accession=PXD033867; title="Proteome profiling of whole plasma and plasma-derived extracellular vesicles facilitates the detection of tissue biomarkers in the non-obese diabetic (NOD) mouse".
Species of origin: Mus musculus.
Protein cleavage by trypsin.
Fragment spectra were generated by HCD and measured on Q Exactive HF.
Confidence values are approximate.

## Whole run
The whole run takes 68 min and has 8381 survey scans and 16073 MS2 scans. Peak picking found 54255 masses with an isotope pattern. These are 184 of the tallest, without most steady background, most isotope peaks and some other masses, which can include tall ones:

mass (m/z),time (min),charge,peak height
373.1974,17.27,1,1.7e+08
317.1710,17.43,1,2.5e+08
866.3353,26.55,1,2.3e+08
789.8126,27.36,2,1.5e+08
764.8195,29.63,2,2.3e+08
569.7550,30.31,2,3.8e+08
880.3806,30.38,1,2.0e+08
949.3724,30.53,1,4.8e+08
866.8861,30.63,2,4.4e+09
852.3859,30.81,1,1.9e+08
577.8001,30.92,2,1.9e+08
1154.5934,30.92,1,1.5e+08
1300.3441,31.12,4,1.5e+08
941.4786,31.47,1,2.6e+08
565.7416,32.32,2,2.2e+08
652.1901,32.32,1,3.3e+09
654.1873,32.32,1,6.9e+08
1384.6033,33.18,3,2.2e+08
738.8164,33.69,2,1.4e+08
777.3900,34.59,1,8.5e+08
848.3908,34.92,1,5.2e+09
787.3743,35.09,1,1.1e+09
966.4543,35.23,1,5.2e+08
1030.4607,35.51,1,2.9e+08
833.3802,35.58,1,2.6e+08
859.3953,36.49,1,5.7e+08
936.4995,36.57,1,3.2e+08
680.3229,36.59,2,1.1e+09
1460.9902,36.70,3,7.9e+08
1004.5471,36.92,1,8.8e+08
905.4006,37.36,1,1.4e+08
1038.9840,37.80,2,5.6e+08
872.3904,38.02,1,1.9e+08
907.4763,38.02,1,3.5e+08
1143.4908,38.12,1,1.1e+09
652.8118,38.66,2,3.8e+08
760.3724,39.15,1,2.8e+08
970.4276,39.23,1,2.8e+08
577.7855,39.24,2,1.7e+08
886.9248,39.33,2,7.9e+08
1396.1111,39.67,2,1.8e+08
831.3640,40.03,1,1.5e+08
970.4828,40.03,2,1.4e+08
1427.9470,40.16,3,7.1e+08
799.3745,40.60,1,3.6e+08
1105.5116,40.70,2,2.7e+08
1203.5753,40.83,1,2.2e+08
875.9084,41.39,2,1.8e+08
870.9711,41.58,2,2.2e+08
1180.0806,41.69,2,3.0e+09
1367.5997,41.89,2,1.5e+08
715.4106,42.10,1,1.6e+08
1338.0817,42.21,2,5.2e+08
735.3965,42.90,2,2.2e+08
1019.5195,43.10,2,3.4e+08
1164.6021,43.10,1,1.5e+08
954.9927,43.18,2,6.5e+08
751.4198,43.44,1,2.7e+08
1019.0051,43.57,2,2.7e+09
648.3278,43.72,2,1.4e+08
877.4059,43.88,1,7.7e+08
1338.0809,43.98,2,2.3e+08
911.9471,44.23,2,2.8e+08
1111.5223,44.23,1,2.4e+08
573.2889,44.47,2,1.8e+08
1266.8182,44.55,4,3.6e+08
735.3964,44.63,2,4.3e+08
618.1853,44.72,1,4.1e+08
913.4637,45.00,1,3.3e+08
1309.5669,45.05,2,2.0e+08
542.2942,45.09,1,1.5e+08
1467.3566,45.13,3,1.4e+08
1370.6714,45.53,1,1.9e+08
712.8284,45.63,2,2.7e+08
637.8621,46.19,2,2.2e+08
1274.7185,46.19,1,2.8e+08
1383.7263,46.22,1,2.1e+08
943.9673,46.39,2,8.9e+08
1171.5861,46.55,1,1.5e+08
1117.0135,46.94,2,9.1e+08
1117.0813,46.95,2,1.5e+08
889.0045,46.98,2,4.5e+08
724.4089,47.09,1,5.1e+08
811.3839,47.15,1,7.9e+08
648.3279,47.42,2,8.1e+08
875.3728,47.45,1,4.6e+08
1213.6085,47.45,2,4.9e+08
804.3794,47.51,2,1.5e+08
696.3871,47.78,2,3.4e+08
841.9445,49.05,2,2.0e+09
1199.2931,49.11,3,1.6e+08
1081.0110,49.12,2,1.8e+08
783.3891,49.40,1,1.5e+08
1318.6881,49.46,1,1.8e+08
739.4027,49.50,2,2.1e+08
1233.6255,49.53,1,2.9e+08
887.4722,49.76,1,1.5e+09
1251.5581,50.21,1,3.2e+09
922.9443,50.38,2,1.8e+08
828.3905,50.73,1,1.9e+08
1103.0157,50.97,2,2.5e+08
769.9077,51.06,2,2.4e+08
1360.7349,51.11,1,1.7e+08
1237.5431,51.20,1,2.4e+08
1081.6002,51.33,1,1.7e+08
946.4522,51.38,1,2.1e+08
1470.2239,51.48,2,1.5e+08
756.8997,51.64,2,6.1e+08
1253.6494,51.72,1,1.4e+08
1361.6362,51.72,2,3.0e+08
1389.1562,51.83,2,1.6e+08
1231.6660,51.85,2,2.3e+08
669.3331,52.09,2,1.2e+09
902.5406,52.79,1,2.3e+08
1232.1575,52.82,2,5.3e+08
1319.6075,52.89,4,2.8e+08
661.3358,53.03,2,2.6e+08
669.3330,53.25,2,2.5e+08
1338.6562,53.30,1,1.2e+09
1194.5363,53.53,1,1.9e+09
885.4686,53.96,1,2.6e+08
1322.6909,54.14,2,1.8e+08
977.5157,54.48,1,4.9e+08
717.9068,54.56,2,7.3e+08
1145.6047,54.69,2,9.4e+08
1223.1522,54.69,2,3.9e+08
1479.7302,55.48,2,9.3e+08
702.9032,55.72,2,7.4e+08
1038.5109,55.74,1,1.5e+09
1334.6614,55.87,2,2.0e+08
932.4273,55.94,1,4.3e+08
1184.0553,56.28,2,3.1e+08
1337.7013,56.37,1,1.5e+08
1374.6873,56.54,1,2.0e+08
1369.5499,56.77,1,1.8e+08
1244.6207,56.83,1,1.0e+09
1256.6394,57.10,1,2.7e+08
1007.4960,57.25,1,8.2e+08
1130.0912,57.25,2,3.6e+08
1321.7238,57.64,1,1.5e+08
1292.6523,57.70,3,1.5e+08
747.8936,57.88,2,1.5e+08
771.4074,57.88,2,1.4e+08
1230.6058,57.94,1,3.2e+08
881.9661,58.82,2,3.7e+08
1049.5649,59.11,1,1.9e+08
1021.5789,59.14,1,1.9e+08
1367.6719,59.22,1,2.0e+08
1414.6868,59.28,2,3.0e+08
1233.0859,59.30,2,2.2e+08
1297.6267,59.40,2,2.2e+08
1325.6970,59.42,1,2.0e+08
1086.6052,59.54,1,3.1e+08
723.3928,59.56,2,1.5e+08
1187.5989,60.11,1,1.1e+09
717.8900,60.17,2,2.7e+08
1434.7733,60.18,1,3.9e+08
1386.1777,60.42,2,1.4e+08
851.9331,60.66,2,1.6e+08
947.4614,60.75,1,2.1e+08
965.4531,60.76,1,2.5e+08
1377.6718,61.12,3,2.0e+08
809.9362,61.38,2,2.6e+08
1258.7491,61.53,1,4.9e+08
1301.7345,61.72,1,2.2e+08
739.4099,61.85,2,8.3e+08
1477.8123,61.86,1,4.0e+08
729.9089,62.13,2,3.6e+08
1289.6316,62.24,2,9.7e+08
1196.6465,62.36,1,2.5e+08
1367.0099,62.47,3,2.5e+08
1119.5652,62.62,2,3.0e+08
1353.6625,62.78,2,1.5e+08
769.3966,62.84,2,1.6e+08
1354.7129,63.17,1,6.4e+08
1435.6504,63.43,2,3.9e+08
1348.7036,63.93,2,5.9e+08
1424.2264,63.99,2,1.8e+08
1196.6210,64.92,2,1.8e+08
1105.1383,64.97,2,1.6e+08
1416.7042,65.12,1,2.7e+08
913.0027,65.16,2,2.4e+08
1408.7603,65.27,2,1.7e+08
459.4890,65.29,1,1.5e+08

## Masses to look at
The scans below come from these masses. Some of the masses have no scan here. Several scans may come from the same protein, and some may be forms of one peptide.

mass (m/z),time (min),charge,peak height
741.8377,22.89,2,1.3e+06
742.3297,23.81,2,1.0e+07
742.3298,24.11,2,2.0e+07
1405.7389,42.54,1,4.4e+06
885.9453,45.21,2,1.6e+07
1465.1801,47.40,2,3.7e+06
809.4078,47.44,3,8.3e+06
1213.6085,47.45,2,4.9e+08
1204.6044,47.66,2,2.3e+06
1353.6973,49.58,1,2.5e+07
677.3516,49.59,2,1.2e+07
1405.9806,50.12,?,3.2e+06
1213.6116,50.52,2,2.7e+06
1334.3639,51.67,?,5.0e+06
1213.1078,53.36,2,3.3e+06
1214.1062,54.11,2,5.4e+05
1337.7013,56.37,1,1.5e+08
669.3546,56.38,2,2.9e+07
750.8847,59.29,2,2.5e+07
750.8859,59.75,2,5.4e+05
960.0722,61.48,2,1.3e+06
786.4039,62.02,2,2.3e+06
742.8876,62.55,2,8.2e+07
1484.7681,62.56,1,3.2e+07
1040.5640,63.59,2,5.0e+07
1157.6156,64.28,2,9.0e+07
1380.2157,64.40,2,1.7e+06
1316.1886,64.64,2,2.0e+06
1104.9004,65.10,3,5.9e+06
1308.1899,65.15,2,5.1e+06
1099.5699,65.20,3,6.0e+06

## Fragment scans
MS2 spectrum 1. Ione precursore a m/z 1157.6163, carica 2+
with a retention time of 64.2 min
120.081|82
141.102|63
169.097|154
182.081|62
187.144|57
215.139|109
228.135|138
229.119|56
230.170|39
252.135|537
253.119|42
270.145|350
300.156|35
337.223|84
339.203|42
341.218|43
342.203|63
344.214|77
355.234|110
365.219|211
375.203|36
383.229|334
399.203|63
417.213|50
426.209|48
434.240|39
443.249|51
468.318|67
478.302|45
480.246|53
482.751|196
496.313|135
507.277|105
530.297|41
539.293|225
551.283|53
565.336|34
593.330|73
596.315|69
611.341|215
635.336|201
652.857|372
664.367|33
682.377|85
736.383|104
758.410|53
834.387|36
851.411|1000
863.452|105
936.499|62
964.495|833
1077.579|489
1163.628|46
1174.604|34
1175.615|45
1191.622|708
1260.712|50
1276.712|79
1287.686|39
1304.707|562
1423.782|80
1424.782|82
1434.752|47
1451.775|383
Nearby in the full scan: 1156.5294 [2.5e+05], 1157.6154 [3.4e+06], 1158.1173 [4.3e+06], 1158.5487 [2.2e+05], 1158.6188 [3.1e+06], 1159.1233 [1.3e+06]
Matched peaks:
120.081  imm(F)
141.102  int(PA-CO)
169.097  int(PA)
182.081  y1
187.144  int(TL-CO)
215.139  int(TL)
228.135  int(IN)
229.119  int(DI)
230.170  tag ion
252.135  int(PAT-H2O)
253.119  y2
270.145  int(PAT)
300.156  int(IDA)
341.218  int(IIN)
342.203  int(DII)
344.214  b1
375.203  int(NLF)
383.229  int(PATL)
417.213  int(FPAT)
443.249  int(TDII)
496.313  int(PATLI)
507.277  b2
611.341  int(PATLID)
635.336  b3
736.383  b4
834.387  b5-NH3
851.411  b5
863.452  y8
936.499  a6
964.495  b6
1077.579  b7
1163.628  a8
1174.604  b8-NH3
1175.615  b8-NH3 M+1
1191.622  b8
1276.712  a9
1287.686  b9-NH3
1304.707  b9
1423.782  a10
1424.782  a10 M+1
1434.752  b10-NH3
1451.775  b10
Candidates:
1. [TMT6plex]-NYQTDIINLFPATLIDAY (prob. 0.99)

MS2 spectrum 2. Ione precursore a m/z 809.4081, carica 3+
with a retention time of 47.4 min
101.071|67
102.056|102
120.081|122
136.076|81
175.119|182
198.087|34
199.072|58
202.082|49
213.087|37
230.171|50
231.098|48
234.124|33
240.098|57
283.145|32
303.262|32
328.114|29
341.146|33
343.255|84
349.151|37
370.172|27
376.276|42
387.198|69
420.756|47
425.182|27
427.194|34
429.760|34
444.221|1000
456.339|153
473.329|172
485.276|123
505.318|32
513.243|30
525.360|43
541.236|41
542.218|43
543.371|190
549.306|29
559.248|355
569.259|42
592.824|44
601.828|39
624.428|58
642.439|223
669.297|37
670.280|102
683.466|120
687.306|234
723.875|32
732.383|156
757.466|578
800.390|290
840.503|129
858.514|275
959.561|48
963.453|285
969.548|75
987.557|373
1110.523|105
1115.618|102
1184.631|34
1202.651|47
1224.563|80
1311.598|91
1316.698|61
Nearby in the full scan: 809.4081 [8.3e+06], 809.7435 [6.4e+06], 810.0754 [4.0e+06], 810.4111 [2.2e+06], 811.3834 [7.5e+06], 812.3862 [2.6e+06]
Matched peaks:
101.071  imm(Q)
102.056  imm(E)
120.081  imm(F)
136.076  imm(Y)
175.119  y1
202.082  int(SN)
213.087  int(PD)
230.171  tag ion
231.098  int(TE)
343.255  b1
349.151  int(SNF)
370.172  y3-NH3
387.198  y3
425.182  int(NFY)
427.194  y4-NH3
444.221  y4
456.339  b2
525.360  b3-H2O
541.236  y5-H2O
542.218  y5-NH3
543.371  b3
559.248  y5
624.428  b4-H2O
642.439  b4
669.297  y6-H2O
670.280  y6-NH3
687.306  y6
757.466  b5
800.390  y7
840.503  b6-H2O
858.514  b6
959.561  a7
963.453  y8
969.548  b7-H2O
987.557  b7
1110.523  y9
1115.618  b8
1184.631  b9-H2O
1202.651  b9
1224.563  y10
1311.598  y11
1316.698  b10
Candidates:
1. [TMT6plex]-LISVDTEQSNFYLQN[Deamidated]GPDR (prob. 0.99)

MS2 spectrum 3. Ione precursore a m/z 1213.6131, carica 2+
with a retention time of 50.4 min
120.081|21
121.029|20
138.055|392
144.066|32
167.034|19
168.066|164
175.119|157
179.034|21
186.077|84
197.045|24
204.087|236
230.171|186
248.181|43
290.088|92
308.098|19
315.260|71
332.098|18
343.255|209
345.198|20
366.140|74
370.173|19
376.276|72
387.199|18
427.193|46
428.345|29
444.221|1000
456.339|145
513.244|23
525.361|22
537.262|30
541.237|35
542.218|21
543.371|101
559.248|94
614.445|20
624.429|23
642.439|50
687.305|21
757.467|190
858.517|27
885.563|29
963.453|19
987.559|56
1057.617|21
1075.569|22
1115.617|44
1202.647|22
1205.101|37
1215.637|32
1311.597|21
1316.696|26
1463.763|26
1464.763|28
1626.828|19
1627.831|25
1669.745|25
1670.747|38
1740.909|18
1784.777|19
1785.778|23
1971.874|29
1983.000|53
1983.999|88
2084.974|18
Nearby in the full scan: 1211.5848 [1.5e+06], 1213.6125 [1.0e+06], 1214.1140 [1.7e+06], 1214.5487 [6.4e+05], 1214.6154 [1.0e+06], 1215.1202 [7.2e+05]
The same neutral mass as scan 2, at another charge, but 3 min later. Recurring here: scan 2's b10, y1, y3, y4, y5, y6, y8 and y11.
Matched peaks:
120.081  imm(F)
175.119  y1
230.171  tag ion
315.260  a1
343.255  b1
370.173  y3-NH3
387.199  y3
427.193  y4-NH3
428.345  a2
444.221  y4
456.339  b2
525.361  b3-H2O
541.237  y5-H2O
542.218  y5-NH3
543.371  b3
559.248  y5
614.445  a4
624.429  b4-H2O
642.439  b4
687.305  y6
757.467  b5
858.517  b6
963.453  y8
987.559  b7
1115.617  b8
1202.647  b9
1205.101  parent-NH3²⁺
1311.597  y11
1316.696  b10
1463.763  b11
1464.763  b11 M+1
1626.828  b12
1627.831  b12 M+1
1669.745  y14
1670.747  y14 M+1
1784.777  y15
1785.778  y15 M+1
1983.000  b15
1983.999  b15 M+1
Candidates:
1. [TMT6plex]-LISVDTEQSNFYLQN[Deamidated]GPDR (prob. 0.99)

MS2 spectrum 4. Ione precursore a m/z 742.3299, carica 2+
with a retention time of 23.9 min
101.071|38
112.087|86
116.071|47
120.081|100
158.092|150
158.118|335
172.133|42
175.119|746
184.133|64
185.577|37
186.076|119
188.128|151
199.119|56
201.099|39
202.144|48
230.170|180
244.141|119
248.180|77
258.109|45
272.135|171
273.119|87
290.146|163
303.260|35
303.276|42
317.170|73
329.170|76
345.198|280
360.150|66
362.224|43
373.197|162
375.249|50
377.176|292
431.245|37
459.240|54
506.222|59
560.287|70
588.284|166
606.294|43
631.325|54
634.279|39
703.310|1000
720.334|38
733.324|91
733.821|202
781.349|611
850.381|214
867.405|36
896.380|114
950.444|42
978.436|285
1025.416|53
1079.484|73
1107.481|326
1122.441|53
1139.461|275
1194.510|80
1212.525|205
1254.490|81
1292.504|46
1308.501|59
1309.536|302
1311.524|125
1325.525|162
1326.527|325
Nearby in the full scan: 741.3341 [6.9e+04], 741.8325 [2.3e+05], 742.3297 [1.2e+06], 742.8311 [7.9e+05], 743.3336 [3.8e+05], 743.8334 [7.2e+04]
Matched peaks:
101.071  imm(Q)
112.087  imm(R-NH3)
120.081  imm(F)
158.092  y1-NH3
175.119  y1
230.170  tag ion
258.109  int(QE)
272.135  y2-H2O
273.119  y2-NH3
290.146  y2
345.198  b1
360.150  y3-NH3
377.176  y3
431.245  a2
459.240  b2
506.222  y4
560.287  a3
588.284  b3
634.279  y5
703.310  b4
733.324  parent-H2O²⁺
733.821  parent-NH3²⁺
781.349  y6
850.381  b5
896.380  y7
950.444  a6
978.436  b6
1025.416  y8
1079.484  a7
1107.481  b7
1122.441  y9-NH3
1139.461  y9
1194.510  b8
1292.504  b9-NH3
1309.536  b9
Candidates:
1. [TMT6plex]-DNEDFQESN[Deamidated]R (prob. 0.99)

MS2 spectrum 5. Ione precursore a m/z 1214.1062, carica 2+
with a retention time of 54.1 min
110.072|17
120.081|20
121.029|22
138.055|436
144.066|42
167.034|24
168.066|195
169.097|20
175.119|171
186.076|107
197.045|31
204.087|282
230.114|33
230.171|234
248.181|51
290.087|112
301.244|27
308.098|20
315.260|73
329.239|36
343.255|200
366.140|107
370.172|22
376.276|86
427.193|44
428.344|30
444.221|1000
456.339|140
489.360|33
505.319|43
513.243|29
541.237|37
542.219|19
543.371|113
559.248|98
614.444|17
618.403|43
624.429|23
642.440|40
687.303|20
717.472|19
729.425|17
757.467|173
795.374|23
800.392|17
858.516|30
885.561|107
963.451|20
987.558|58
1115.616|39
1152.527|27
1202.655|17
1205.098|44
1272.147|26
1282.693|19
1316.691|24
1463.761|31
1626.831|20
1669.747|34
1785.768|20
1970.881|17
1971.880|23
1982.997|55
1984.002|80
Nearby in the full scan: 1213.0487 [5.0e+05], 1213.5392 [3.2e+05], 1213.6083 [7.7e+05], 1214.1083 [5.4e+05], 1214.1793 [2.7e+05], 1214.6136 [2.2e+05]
Matched peaks:
120.081  imm(F)
175.119  y1
230.171  tag ion
315.260  a1
343.255  b1
370.172  y3-NH3
427.193  y4-NH3
428.344  a2
444.221  y4
456.339  b2
541.237  y5-H2O
542.219  y5-NH3
543.371  b3
559.248  y5
614.444  a4
624.429  b4-H2O
642.440  b4
687.303  y6
757.467  b5
800.392  y7
858.516  b6
963.451  y8
987.558  b7
1115.616  b8
1202.655  b9
1205.098  parent-NH3²⁺
1316.691  b10
1463.761  b11
1626.831  b12
1669.747  y14
1970.881  y17
1971.880  y17 M+1
1982.997  b15
1984.002  b15 M+1
Candidates:
1. [TMT6plex]-LISVDTEQSNFYLQN[Deamidated]GPDR with an M+1 precursor (prob. 0.90)

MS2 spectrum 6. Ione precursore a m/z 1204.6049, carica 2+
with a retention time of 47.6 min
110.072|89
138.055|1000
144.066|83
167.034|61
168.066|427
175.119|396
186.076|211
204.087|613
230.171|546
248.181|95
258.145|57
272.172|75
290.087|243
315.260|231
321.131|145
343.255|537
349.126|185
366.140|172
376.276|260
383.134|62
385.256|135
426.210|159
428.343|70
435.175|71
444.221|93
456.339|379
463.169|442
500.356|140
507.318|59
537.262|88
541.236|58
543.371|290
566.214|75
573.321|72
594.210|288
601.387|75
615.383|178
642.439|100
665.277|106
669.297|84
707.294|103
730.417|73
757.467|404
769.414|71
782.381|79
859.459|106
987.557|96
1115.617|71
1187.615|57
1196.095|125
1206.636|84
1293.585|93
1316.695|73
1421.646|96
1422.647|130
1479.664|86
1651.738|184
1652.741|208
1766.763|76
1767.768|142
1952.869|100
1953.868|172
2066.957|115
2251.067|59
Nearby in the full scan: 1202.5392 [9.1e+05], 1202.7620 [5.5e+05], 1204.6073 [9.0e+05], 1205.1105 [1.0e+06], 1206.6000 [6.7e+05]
Relative to scan 2, this peptide measures about 18.01 Da lighter. Shared peaks include that scan's b3, b4, b5, b7, b8, b10, y1 and y4. Shifted by that mass: that scan's y5 to 541.236, y6 to 669.297, y7 to 782.381, y11 to 1293.585.
Matched peaks:
175.119  y1
230.171  tag ion
315.260  a1
343.255  b1
426.210  y4-H2O
428.343  a2
444.221  y4
456.339  b2
541.236  y5
543.371  b3
642.439  b4
669.297  y6
757.467  b5
782.381  y7
987.557  b7
1115.617  b8
1196.095  parent-NH3²⁺
1293.585  y11
1316.695  b10
1421.646  y12
1422.647  y12 M+1
1651.738  y14
1652.741  y14 M+1
1766.763  y15
1767.768  y15 M+1
1952.869  y17
1953.868  y17 M+1
Candidates:
1. [TMT6plex]-LISVDTEQSNFYLQN[Ammonia-loss]GPDR (prob. 0.70)

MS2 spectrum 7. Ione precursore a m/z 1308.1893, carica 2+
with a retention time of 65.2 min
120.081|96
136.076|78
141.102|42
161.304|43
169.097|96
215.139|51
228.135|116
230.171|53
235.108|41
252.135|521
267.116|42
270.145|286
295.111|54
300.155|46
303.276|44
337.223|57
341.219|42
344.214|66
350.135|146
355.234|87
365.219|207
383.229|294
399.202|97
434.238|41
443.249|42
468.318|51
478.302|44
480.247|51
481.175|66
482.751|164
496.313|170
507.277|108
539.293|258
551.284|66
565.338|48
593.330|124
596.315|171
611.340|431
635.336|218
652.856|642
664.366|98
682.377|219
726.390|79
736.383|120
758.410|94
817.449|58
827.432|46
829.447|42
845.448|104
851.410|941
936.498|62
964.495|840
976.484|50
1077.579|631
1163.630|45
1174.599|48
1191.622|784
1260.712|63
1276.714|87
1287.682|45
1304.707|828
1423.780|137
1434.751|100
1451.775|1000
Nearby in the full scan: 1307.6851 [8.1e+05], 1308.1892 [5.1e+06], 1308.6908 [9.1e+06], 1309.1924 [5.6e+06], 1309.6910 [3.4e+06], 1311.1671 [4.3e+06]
Relative to scan 1, this peptide measures about 301.15 Da heavier. Recurring here: that scan's b3, b4, b5, b6, b7, b8, b9 and b10.
Matched peaks:
120.081  imm(F)
136.076  imm(Y)
141.102  int(PA-CO)
169.097  int(PA)
215.139  int(TL)
228.135  int(IN)
230.171  tag ion
235.108  int(AY)
252.135  int(PAT-H2O)
267.116  int(YM-CO)
270.145  int(PAT)
295.111  int(YM)
300.155  int(IDA)
341.219  int(IIN)
344.214  b1
350.135  int(DAY)
383.229  int(PATL)
443.249  int(TDII)
481.175  int(DAYM)
496.313  int(PATLI)
507.277  b2
611.340  int(PATLID)
635.336  b3
736.383  b4
851.410  b5
936.498  a6
964.495  b6
1077.579  b7
1163.630  a8
1174.599  b8-NH3
1191.622  b8
1276.714  a9
1287.682  b9-NH3
1304.707  b9
1423.780  a10
1434.751  b10-NH3
1451.775  b10
Candidates:
1. [TMT6plex]-NYQTDIINLFPATLIDAYMVA (prob. 0.99)

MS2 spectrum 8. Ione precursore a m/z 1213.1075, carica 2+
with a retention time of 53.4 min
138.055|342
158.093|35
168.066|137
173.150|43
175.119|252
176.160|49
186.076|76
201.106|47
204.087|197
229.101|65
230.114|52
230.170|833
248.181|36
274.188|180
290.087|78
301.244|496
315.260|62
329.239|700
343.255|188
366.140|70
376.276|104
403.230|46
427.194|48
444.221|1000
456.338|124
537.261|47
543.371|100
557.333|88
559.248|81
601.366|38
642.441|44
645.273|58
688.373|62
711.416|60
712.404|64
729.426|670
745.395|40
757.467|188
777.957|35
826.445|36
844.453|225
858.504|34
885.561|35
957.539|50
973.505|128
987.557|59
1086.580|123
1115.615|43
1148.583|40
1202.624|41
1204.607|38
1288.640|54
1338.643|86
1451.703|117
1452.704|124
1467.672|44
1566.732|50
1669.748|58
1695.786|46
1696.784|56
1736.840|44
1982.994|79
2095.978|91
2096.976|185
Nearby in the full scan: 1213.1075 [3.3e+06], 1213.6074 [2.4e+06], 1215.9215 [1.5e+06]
Against scan 2, the neutral mass is about 1.00 Da lighter. The peaks in common include that scan's b2, b3, b4, b5, b7, b8, y1 and y4.
Matched peaks:
158.093  y1-NH3
175.119  y1
230.170  tag ion
315.260  a1
343.255  b1
427.194  y4-NH3
444.221  y4
456.338  b2
543.371  b3
642.441  b4
757.467  b5
987.557  b7
1115.615  b8
1204.607  parent-NH3²⁺
Candidates:
1. [TMT6plex]-LISVDTEQSNFYLQNGPDR (prob. 0.90)

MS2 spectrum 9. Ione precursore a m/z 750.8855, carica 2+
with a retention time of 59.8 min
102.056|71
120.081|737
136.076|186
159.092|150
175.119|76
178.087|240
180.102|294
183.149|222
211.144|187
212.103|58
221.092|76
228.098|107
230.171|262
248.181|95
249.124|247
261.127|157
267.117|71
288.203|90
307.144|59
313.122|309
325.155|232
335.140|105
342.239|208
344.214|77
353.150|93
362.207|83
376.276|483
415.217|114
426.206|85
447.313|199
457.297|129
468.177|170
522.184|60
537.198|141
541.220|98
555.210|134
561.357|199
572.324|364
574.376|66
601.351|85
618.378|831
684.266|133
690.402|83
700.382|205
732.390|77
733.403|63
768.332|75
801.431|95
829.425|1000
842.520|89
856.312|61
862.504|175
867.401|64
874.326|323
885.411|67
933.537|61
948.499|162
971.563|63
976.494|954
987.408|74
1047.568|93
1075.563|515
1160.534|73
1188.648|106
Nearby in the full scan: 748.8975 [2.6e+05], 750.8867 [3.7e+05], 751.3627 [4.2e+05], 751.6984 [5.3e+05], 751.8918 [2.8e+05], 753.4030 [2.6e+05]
Matched peaks:
102.056  imm(E)
120.081  imm(F)
230.171  tag ion
249.124  y2-CH4SO
313.122  y2
344.214  b1
362.207  y3-CH4SO
426.206  y3
457.297  b2
572.324  b3
700.382  b4
801.431  a5
829.425  b5
948.499  a6
976.494  b6
1047.568  a7
1075.563  b7
1188.648  b8
Candidates:
1. [TMT6plex]-NIDQEFVLM[Oxidation]F (prob. 0.99)

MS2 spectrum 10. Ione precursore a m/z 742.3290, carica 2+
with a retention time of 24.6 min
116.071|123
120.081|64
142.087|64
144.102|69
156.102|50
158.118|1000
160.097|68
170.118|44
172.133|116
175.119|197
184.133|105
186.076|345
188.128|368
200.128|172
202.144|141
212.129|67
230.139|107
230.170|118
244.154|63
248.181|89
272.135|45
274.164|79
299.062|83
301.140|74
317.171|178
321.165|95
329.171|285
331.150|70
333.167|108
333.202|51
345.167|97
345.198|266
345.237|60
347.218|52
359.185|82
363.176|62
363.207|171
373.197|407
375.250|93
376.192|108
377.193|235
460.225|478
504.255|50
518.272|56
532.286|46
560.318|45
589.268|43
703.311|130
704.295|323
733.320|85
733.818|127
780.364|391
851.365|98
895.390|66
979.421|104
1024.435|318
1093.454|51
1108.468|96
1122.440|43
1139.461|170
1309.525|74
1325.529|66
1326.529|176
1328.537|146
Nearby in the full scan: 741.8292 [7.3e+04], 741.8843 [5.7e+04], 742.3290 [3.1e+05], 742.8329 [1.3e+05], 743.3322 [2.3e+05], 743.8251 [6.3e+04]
Same precursor as scan 4. A modification may sit on another residue here, which would move the fragments between the two sites. Recurring here: that scan's b1, y1 and y9.
Matched peaks:
120.081  imm(F)
175.119  y1
230.170  tag ion
272.135  y2-NH3
345.198  b1
376.192  y3
460.225  b2
589.268  b3
704.295  b4
733.320  parent-H2O²⁺
733.818  parent-NH3²⁺
780.364  y6
851.365  b5
895.390  y7
979.421  b6
1024.435  y8
1108.468  b7
1122.440  y9-NH3
1139.461  y9
Candidates:
1. [TMT6plex]-DN[Deamidated]EDFQESNR (prob. 0.99)

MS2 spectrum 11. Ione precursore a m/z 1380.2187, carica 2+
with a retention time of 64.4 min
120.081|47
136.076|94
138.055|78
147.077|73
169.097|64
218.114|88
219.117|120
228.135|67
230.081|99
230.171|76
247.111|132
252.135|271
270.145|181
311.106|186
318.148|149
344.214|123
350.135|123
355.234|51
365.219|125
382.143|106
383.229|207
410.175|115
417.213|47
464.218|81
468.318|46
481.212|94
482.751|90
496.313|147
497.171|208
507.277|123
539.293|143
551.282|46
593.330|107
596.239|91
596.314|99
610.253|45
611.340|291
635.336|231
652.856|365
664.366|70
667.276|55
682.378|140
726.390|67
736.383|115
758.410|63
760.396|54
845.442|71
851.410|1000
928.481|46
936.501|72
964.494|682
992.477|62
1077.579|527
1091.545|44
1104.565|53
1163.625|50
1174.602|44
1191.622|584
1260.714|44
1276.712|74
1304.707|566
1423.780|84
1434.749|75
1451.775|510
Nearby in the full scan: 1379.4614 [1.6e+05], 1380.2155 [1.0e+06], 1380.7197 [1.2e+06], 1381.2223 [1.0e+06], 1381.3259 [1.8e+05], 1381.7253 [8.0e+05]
Against scan 7, the neutral mass is about 144.06 Da heavier. The peaks in common include scan 7's b3, b4, b5, b6, b7, b8, b9 and b10.
Matched peaks:
120.081  imm(F)
136.076  imm(Y)
147.077  y1
169.097  int(PA)
218.114  y2
219.117  int(M[Oxidation]V-CO)
228.135  int(IN)
230.171  tag ion
247.111  int(M[Oxidation]V)
252.135  int(PAT-H2O)
270.145  int(PAT)
311.106  int(YM[Oxidation])
318.148  int(M[Oxidation]VA)
344.214  b1
350.135  int(DAY)
382.143  int(AYM[Oxidation])
383.229  int(PATL)
410.175  int(YM[Oxidation]V)
417.213  int(FPAT)
464.218  y4
481.212  int(AYM[Oxidation]V)
496.313  int(PATLI)
497.171  int(DAYM[Oxidation])
507.277  b2
610.253  y5-NH3
611.340  int(PATLID)
635.336  b3
736.383  b4
851.410  b5
936.501  a6
964.494  b6
1077.579  b7
1163.625  a8
1174.602  b8-NH3
1191.622  b8
1276.712  a9
1304.707  b9
1423.780  a10
1434.749  b10-NH3
1451.775  b10
Candidates:
1. [TMT6plex]-NYQTDIINLFPATLIDAYM[Oxidation]VAQ (prob. 0.99)

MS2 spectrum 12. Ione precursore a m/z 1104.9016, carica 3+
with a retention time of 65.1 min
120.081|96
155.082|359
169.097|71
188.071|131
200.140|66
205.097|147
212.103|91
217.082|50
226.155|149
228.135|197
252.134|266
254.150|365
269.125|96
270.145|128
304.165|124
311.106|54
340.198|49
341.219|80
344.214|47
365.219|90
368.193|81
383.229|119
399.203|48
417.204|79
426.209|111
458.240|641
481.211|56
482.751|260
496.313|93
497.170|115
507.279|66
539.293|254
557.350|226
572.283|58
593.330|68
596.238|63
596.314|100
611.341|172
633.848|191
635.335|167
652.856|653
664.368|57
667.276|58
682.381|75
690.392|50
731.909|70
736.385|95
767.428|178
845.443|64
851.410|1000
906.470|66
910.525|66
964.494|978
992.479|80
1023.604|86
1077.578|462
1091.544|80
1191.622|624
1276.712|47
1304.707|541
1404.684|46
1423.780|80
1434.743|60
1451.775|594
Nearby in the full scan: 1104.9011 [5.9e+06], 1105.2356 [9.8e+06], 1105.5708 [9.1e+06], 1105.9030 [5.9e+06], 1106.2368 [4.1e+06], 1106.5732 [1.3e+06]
Relative to scan 11, the neutral mass is about 553.26 Da heavier. The peaks in common include that scan's b3, b4, b5, b6, b7, b8, b9 and b10.
Matched peaks:
120.081  imm(F)
155.082  int(PG)
169.097  int(PA)
200.140  int(IN-CO)
205.097  y1
212.103  int(NP)
217.082  int(TD)
228.135  int(IN)
252.134  int(PAT-H2O)
254.150  int(PGV)
269.125  int(NPG)
270.145  int(PAT)
304.165  y2
311.106  int(YM[Oxidation])
341.219  int(IIN)
344.214  b1
368.193  int(NPGV)
383.229  int(PATL)
458.240  y4
481.211  int(AYM[Oxidation]V)
496.313  int(PATLI)
497.170  int(DAYM[Oxidation])
507.279  b2
572.283  y5
611.341  int(PATLID)
635.335  b3
736.385  b4
851.410  b5
964.494  b6
1077.578  b7
1191.622  b8
1276.712  a9
1304.707  b9
1423.780  a10
1434.743  b10-NH3
1451.775  b10
Candidates:
1. [TMT6plex]-NYQTDIINLFPATLIDAYM[Oxidation]VAQNPGVW (prob. 0.95)

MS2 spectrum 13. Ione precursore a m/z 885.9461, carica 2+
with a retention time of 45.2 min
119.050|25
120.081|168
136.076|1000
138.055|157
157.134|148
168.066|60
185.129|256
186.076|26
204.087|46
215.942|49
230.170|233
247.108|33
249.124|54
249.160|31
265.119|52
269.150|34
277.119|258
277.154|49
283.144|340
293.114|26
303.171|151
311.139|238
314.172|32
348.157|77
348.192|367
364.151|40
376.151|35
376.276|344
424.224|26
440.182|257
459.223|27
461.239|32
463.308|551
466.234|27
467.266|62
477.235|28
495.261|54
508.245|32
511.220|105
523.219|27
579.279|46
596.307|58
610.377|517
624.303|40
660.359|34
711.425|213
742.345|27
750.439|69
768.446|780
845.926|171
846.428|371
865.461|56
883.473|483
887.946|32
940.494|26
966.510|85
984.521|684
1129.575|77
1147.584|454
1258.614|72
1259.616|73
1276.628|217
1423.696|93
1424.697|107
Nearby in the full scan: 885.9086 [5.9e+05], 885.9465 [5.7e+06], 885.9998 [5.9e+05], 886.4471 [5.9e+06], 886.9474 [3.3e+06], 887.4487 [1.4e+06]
Matched peaks:
120.081  imm(F)
136.076  imm(Y)
157.134  a2
185.129  b2
230.170  tag ion
247.108  int(YT-H2O)
249.124  int(TF)
249.160  int(LY-CO)
265.119  int(YT)
277.119  int(FE)
277.154  int(LY)
283.144  int(YF-CO)
293.114  int(EY)
311.139  int(YF)
348.192  b3
376.276  y1
424.224  int(LYF)
440.182  int(YFE)
463.308  y2
467.266  a4
495.261  b4
596.307  a5
610.377  y3
624.303  b5
711.425  y4
750.439  y5-H2O
768.446  y5
865.461  y6-H2O
883.473  y6
966.510  y7-H2O
984.521  y7
1129.575  y8-H2O
1147.584  y8
1258.614  y9-H2O
1259.616  y9-H2O M+1
1276.628  y9
1423.696  y10
1424.697  y10 M+1
Candidates:
1. ALYFEYTDGTFSK[TMT6plex] (prob. 0.99)

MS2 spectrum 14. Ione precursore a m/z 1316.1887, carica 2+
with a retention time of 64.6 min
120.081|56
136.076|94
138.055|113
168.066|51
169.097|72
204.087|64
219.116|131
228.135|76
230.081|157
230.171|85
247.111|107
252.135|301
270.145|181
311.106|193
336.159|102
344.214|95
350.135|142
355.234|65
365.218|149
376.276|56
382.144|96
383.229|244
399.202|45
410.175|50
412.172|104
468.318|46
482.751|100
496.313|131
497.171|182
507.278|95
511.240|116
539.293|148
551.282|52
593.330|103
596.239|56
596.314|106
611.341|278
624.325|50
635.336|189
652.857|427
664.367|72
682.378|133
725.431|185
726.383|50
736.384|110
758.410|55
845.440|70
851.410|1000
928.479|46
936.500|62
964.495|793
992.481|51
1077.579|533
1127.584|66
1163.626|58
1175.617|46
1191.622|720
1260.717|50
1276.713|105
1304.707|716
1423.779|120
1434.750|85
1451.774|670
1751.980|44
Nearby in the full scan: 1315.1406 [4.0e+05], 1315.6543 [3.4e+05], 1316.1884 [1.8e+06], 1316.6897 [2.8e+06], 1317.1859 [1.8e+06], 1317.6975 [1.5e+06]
Relative to scan 7, this peptide measures about 16.00 Da heavier. The peaks in common include that scan's b3, b4, b5, b6, b7, b8, b9 and b10.
Matched peaks:
120.081  imm(F)
136.076  imm(Y)
169.097  int(PA)
219.116  int(M[Oxidation]V-CO)
228.135  int(IN)
230.171  tag ion
247.111  int(M[Oxidation]V)
252.135  int(PAT-H2O)
270.145  int(PAT)
311.106  int(YM[Oxidation])
336.159  y3
344.214  b1
350.135  int(DAY)
382.144  int(AYM[Oxidation])
383.229  int(PATL)
410.175  int(YM[Oxidation]V)
496.313  int(PATLI)
497.171  int(DAYM[Oxidation])
507.278  b2
611.341  int(PATLID)
635.336  b3
736.384  b4
851.410  b5
936.500  a6
964.495  b6
1077.579  b7
1163.626  a8
1191.622  b8
1276.713  a9
1304.707  b9
1423.779  a10
1434.750  b10-NH3
1451.774  b10
Candidates:
1. [TMT6plex]-NYQTDIINLFPATLIDAYM[Oxidation]VA (prob. 0.98)

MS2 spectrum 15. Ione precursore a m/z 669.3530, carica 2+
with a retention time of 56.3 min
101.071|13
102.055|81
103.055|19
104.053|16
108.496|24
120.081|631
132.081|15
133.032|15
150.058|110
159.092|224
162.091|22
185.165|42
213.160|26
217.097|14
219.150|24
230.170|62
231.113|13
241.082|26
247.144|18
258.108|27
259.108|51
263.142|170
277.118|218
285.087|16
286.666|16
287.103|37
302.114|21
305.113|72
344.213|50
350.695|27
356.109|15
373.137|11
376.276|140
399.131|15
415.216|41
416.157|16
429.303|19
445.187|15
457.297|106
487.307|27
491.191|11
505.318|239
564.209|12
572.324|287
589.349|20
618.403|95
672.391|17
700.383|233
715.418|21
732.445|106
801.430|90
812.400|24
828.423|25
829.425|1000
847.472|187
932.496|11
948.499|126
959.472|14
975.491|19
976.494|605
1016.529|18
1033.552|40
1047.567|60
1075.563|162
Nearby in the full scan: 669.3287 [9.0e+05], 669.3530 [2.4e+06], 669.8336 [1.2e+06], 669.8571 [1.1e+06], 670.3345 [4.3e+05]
Relative to scan 9, this peptide measures about 163.07 Da lighter. Shared peaks include scan 9's b1, b2, b3, b4, b5, b6 and b7. Moved by the same mass: that scan's y2 to 150.058 (y1 here), y3 to 263.142 (y2 here).
Matched peaks:
101.071  imm(Q)
102.055  imm(E)
104.053  imm(M)
120.081  imm(F)
150.058  y1
185.165  int(VL-CO)
213.160  int(VL)
219.150  int(FV-CO)
230.170  tag ion
247.144  int(FV)
258.108  int(QE)
259.108  int(EF-H2O)
263.142  y2
277.118  int(EF)
344.213  b1
373.137  int(DQE)
429.303  a2
457.297  b2
572.324  b3
672.391  a4
700.383  b4
801.430  a5
812.400  b5-NH3
829.425  b5
948.499  a6
959.472  b6-NH3
976.494  b6
1047.567  a7
1075.563  b7
Candidates:
1. [TMT6plex]-NIDQEFVLM (prob. 0.99)

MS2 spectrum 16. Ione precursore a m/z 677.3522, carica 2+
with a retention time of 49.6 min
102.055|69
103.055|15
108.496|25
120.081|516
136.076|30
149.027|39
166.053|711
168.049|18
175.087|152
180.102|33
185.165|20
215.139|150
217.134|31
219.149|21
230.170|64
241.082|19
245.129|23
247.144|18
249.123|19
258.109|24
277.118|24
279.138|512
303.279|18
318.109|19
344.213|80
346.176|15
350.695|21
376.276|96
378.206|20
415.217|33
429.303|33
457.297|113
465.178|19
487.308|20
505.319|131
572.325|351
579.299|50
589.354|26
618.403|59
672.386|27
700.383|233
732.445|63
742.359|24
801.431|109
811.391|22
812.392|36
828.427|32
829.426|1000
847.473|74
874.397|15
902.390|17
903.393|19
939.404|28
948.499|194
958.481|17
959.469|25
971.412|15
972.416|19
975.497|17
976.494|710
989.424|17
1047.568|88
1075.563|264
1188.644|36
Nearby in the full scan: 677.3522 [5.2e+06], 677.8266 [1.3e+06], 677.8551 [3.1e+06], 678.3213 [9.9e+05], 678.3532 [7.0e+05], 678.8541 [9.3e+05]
Relative to scan 15, the neutral mass is about 16.00 Da heavier. Shared peaks include scan 15's b1, b2, b3, b4, b5, b6 and b7. Moved by the same mass: that scan's y1 to 166.053, y2 to 279.138.
Matched peaks:
102.055  imm(E)
120.081  imm(F)
166.053  y1
215.139  y2-CH4SO
219.149  int(FV-CO)
230.170  tag ion
247.144  int(FV)
249.123  int(EF-CO)
258.109  int(QE)
277.118  int(EF)
279.138  y2
344.213  b1
378.206  y3
429.303  a2
457.297  b2
572.325  b3
672.386  a4
700.383  b4
801.431  a5
812.392  b5-NH3
829.426  b5
948.499  a6
958.481  b6-H2O
959.469  b6-NH3
976.494  b6
1047.568  a7
1075.563  b7
1188.644  b8
Candidates:
1. [TMT6plex]-NIDQEFVLM[Oxidation] (prob. 0.99)

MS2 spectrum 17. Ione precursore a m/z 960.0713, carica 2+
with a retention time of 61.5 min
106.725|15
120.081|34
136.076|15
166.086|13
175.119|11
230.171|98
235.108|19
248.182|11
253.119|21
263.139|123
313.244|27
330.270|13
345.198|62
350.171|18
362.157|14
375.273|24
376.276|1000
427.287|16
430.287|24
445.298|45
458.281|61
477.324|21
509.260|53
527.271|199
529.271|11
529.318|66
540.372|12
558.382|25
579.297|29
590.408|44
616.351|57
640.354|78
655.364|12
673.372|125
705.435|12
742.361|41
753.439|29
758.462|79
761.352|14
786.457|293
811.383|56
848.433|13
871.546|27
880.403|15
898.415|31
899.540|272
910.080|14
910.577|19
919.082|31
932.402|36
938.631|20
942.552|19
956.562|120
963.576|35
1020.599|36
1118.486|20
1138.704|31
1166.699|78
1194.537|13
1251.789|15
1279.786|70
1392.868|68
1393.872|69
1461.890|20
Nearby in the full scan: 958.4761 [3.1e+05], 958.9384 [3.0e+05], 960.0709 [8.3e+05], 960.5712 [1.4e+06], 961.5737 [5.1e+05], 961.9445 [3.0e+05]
Matched peaks:
230.171  tag ion
345.198  b1
376.276  y1
430.287  a2
458.281  b2
509.260  y2-H2O
527.271  y2
529.318  b3
616.351  b4
640.354  y3
655.364  b5-H2O
673.372  b5
753.439  y4
758.462  a6
786.457  b6
871.546  a7
899.540  b7
956.562  b8
963.576  y6
1020.599  y7
1138.704  a10
1166.699  b10
1251.789  a11
1279.786  b11
1392.868  b12
1393.872  b12 M+1
Candidates:
1. [TMT6plex]-DIASGLIGPLILC[Trioxidation]K[TMT6plex] (prob. 0.90)

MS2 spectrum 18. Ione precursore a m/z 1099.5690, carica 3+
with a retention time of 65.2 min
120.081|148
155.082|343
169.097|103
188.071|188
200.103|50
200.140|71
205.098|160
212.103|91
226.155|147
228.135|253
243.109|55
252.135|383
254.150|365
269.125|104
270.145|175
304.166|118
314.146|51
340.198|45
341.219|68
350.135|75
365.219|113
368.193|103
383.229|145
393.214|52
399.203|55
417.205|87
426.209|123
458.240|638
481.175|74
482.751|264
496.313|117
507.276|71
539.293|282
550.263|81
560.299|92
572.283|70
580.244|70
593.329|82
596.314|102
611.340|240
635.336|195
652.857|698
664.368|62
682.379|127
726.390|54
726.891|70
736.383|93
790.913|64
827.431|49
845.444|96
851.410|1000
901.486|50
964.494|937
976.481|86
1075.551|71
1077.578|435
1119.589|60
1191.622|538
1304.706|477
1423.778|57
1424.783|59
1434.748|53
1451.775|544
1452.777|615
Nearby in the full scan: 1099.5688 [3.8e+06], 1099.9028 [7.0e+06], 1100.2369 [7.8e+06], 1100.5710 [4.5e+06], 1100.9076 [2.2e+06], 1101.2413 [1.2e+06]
Against scan 12, the neutral mass is about 16.00 Da lighter. The peaks in common include that scan's b7, b8, b9, b10, y1, y2, y4 and y5.
Matched peaks:
120.081  imm(F)
155.082  int(PG)
169.097  int(PA)
200.103  int(AQ)
200.140  int(IN-CO)
205.098  y1
212.103  int(NP)
228.135  int(IN)
243.109  int(QN)
252.135  int(PAT-H2O)
254.150  int(PGV)
269.125  int(NPG)
270.145  int(PAT)
304.166  y2
314.146  int(AQN)
341.219  int(IIN)
350.135  int(DAY)
368.193  int(NPGV)
383.229  int(PATL)
458.240  y4
481.175  int(DAYM)
496.313  int(PATLI)
507.276  b2
572.283  y5
611.340  int(PATLID)
635.336  b3
736.383  b4
851.410  b5
964.494  b6
1077.578  b7
1191.622  b8
1304.706  b9
1423.778  a10
1424.783  a10 M+1
1434.748  b10-NH3
1451.775  b10
1452.777  b10 M+1
Candidates:
1. [TMT6plex]-NYQTDIINLFPATLIDAYMVAQNPGVW (prob. 0.99)

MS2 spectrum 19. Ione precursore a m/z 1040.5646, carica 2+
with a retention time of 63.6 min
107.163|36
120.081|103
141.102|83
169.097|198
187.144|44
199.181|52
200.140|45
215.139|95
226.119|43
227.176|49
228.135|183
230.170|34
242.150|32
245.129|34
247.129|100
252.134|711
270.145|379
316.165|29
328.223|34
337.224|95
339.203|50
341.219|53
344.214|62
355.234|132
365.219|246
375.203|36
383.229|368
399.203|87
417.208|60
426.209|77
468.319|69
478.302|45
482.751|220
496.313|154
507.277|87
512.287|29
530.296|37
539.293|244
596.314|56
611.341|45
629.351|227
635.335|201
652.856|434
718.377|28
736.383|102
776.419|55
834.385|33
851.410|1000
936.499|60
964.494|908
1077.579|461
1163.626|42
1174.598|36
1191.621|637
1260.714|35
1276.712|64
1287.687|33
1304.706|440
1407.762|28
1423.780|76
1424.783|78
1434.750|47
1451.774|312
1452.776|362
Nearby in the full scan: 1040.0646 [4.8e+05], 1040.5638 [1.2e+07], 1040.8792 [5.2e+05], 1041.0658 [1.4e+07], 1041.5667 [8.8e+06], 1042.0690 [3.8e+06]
Relative to scan 1, the neutral mass is about 234.10 Da lighter. Shared peaks include that scan's b3, b4, b5, b6, b7, b8, b9 and b10. Moved by the same mass: that scan's y8 to 629.351 (y6 here).
Matched peaks:
120.081  imm(F)
141.102  int(PA-CO)
169.097  int(PA)
187.144  int(TL-CO)
199.181  int(II-CO)
200.140  int(IN-CO)
215.139  int(TL)
227.176  int(II)
228.135  int(IN)
230.170  tag ion
245.129  int(FP)
247.129  y2
252.134  int(PAT-H2O)
270.145  int(PAT)
316.165  int(FPA)
328.223  int(TLI)
341.219  int(IIN)
344.214  b1
375.203  int(NLF)
383.229  int(PATL)
496.313  int(PATLI)
507.277  b2
611.341  y6-H2O
629.351  y6
635.335  b3
718.377  b4-H2O
736.383  b4
776.419  y7
834.385  b5-NH3
851.410  b5
936.499  a6
964.494  b6
1077.579  b7
1163.626  a8
1174.598  b8-NH3
1191.621  b8
1276.712  a9
1287.687  b9-NH3
1304.706  b9
1423.780  a10
1424.783  a10 M+1
1434.750  b10-NH3
1451.774  b10
1452.776  b10 M+1
Candidates:
1. [TMT6plex]-NYQTDIINLFPATLID (prob. 0.99)

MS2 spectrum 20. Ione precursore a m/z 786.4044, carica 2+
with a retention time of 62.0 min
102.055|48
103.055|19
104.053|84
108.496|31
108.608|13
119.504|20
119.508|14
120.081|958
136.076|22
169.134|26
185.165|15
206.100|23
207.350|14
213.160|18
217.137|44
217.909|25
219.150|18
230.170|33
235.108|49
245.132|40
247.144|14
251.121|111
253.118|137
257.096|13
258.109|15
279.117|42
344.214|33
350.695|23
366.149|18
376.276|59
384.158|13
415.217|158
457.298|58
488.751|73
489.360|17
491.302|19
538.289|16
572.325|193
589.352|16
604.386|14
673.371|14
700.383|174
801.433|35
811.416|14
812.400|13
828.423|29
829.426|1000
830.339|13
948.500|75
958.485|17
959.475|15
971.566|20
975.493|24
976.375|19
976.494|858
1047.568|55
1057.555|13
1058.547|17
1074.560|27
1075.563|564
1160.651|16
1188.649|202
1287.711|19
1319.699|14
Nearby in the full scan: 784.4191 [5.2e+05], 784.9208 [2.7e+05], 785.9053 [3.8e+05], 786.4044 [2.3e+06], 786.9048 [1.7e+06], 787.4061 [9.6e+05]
Relative to scan 15, the neutral mass is about 234.10 Da heavier. Shared peaks include scan 15's b1, b2, b3, b4, b5, b6 and b7. Shifted by that mass: that scan's y1 to 384.158 (y3 here).
Matched peaks:
102.055  imm(E)
104.053  imm(M)
120.081  imm(F)
185.165  int(VL-CO)
213.160  int(VL)
217.137  int(LM-CO)
219.150  int(FV-CO)
230.170  tag ion
235.108  y2-H2O
245.132  int(LM)
247.144  int(FV)
251.121  int(MF-CO)
253.118  y2
258.109  int(QE)
279.117  int(MF)
344.214  b1
366.149  y3-H2O
384.158  y3
457.298  b2
572.325  b3
700.383  b4
801.433  a5
811.416  b5-H2O
812.400  b5-NH3
829.426  b5
948.500  a6
958.485  b6-H2O
959.475  b6-NH3
976.494  b6
1047.568  a7
1057.555  b7-H2O
1075.563  b7
1160.651  a8
1188.649  b8
1319.699  b9
Candidates:
1. [TMT6plex]-NIDQEFVLMFS (prob. 0.99)

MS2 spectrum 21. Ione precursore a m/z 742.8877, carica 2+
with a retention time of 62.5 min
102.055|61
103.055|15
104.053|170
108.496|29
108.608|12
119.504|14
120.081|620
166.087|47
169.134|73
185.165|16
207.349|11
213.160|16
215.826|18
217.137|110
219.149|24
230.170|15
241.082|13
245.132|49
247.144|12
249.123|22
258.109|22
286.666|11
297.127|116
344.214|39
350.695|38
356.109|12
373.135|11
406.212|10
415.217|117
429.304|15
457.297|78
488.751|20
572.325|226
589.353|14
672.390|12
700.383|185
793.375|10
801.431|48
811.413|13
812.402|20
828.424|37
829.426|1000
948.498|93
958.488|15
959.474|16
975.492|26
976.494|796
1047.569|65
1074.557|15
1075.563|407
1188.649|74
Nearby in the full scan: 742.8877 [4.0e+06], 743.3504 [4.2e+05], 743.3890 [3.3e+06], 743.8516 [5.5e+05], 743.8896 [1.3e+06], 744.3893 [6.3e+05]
Relative to scan 9, the neutral mass is about 16.00 Da lighter. Shared peaks include that scan's b1, b2, b3, b4, b5, b6, b7 and b8. Moved by the same mass: that scan's y2 to 297.127.
Matched peaks:
102.055  imm(E)
104.053  imm(M)
120.081  imm(F)
166.087  y1
185.165  int(VL-CO)
213.160  int(VL)
217.137  int(LM-CO)
219.149  int(FV-CO)
230.170  tag ion
245.132  int(LM)
247.144  int(FV)
258.109  int(QE)
297.127  y2
344.214  b1
373.135  int(DQE)
429.304  a2
457.297  b2
572.325  b3
672.390  a4
700.383  b4
801.431  a5
811.413  b5-H2O
812.402  b5-NH3
829.426  b5
948.498  a6
958.488  b6-H2O
959.474  b6-NH3
976.494  b6
1047.569  a7
1075.563  b7
1188.649  b8
Candidates:
1. [TMT6plex]-NIDQEFVLMF (prob. 0.99)

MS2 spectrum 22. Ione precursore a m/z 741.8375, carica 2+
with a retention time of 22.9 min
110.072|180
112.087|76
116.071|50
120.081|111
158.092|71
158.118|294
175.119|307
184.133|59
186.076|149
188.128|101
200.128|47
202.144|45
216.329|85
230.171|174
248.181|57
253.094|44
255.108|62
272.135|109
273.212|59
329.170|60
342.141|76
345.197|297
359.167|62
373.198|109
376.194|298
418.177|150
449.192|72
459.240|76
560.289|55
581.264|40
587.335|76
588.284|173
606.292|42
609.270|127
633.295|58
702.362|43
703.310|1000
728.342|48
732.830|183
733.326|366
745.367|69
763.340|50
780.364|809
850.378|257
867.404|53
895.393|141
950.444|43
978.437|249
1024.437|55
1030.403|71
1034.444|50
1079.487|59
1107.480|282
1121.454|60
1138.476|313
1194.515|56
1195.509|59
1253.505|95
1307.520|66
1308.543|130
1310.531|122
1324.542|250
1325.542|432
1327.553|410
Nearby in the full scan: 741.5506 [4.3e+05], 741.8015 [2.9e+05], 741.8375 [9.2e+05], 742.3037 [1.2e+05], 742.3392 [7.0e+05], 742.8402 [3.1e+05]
Against scan 10, the neutral mass is about 0.98 Da lighter. Recurring here: that scan's b1, y1, y3, y6, y7 and y8. Shifted by that mass: scan 10's b2 to 459.240, b3 to 588.284, b4 to 703.310, b5 to 850.378, b6 to 978.437.
Matched peaks:
112.087  imm(R-NH3)
120.081  imm(F)
158.092  y1-NH3
175.119  y1
230.171  tag ion
272.135  y2-NH3
345.197  b1
359.167  y3-NH3
376.194  y3
459.240  b2
560.289  a3
588.284  b3
633.295  y5
703.310  b4
732.830  parent-H2O²⁺
733.326  parent-NH3²⁺
763.340  y6-NH3
780.364  y6
850.378  b5
895.393  y7
950.444  a6
978.437  b6
1024.437  y8
1079.487  a7
1107.480  b7
1121.454  y9-NH3
1138.476  y9
1194.515  b8
1195.509  b8 M+1
Candidates:
1. [TMT6plex]-DNEDFQESNR (prob. 0.99)

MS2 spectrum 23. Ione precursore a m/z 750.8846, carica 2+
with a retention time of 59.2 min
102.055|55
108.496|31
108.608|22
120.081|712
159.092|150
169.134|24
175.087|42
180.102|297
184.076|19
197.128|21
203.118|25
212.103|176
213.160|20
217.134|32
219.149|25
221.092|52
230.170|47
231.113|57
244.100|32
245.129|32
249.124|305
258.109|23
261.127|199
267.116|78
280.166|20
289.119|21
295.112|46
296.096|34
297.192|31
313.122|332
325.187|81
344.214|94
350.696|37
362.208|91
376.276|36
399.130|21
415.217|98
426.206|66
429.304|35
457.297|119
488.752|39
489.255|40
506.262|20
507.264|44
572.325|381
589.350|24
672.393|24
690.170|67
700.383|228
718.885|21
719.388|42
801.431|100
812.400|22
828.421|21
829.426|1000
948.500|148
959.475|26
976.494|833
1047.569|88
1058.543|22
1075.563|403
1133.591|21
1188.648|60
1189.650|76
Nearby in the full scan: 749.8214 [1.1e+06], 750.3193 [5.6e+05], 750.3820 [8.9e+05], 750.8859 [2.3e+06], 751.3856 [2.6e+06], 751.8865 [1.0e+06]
Same precursor as scan 9. The peaks in common include scan 9's b3, b4, b5, b6, b7, b8, y2 and y3.
Matched peaks:
102.055  imm(E)
120.081  imm(F)
213.160  int(VL)
230.170  tag ion
249.124  y2-CH4SO
258.109  int(QE)
261.127  int(LM[Oxidation])
295.112  y2-H2O
313.122  y2
344.214  b1
362.208  y3-CH4SO
426.206  y3
429.304  a2
457.297  b2
507.264  y4-H2O
572.325  b3
672.393  a4
700.383  b4
718.885  parent-CH4SO²⁺
801.431  a5
812.400  b5-NH3
829.426  b5
948.500  a6
959.475  b6-NH3
976.494  b6
1047.569  a7
1058.543  b7-NH3
1075.563  b7
1188.648  b8
1189.650  b8 M+1
Candidates:
1. [TMT6plex]-NIDQEFVLM[Oxidation]F (prob. 0.99)

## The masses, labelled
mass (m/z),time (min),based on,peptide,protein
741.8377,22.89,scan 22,[TMT6plex]-DNEDFQESNR,Cp
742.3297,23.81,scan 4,[TMT6plex]-DNEDFQESN[Deamidated]R,Cp
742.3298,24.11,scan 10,[TMT6plex]-DN[Deamidated]EDFQESNR,Cp
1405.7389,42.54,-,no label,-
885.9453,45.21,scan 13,ALYFEYTDGTFSK[TMT6plex],Cp
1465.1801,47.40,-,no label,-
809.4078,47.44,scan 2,[TMT6plex]-LISVDTEQSNFYLQN[Deamidated]GPDR,Cp
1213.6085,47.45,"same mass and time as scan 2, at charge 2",[TMT6plex]-LISVDTEQSNFYLQN[Deamidated]GPDR,Cp
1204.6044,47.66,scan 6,[TMT6plex]-LISVDTEQSNFYLQN[Ammonia-loss]GPDR (uncertain),"Cp, if the peptide is right"
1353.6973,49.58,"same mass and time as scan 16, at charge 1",[TMT6plex]-NIDQEFVLM[Oxidation],Cp
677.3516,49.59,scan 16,[TMT6plex]-NIDQEFVLM[Oxidation],Cp
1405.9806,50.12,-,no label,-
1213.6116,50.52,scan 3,[TMT6plex]-LISVDTEQSNFYLQN[Deamidated]GPDR,Cp
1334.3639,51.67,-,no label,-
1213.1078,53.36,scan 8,[TMT6plex]-LISVDTEQSNFYLQNGPDR,Cp
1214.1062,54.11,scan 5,[TMT6plex]-LISVDTEQSNFYLQN[Deamidated]GPDR with an M+1 precursor,Cp
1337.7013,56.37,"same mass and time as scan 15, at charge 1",[TMT6plex]-NIDQEFVLM,Cp
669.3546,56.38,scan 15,[TMT6plex]-NIDQEFVLM,Cp
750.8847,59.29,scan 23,[TMT6plex]-NIDQEFVLM[Oxidation]F,Cp
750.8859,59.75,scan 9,[TMT6plex]-NIDQEFVLM[Oxidation]F,Cp
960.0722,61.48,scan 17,[TMT6plex]-DIASGLIGPLILC[Trioxidation]K[TMT6plex],Cp
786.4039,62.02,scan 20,[TMT6plex]-NIDQEFVLMFS,Cp
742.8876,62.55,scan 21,[TMT6plex]-NIDQEFVLMF,Cp
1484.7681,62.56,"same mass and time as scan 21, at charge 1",[TMT6plex]-NIDQEFVLMF,Cp
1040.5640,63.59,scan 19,[TMT6plex]-NYQTDIINLFPATLID,Cp
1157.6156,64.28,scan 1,[TMT6plex]-NYQTDIINLFPATLIDAY,Cp
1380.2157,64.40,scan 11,[TMT6plex]-NYQTDIINLFPATLIDAYM[Oxidation]VAQ,Cp
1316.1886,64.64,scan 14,[TMT6plex]-NYQTDIINLFPATLIDAYM[Oxidation]VA,Cp
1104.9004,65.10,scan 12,[TMT6plex]-NYQTDIINLFPATLIDAYM[Oxidation]VAQNPGVW,Cp
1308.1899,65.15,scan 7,[TMT6plex]-NYQTDIINLFPATLIDAYMVA,Cp
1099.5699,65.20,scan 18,[TMT6plex]-NYQTDIINLFPATLIDAYMVAQNPGVW,Cp

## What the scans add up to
- Scans 1, 2, 3, 4, 5, 7, 8, 9, 10, 11, 12, 13, 14, 15, 16, 17, 18, 19, 20, 21, 22 and 23: 12 peptides of Ceruloplasmin (Cp, Q61147). These scans cover residues 44-62, 70-82, 187-200, 211-221, 248-257 and 307-333 of its 1061 residues. Scan 6 may belong here too.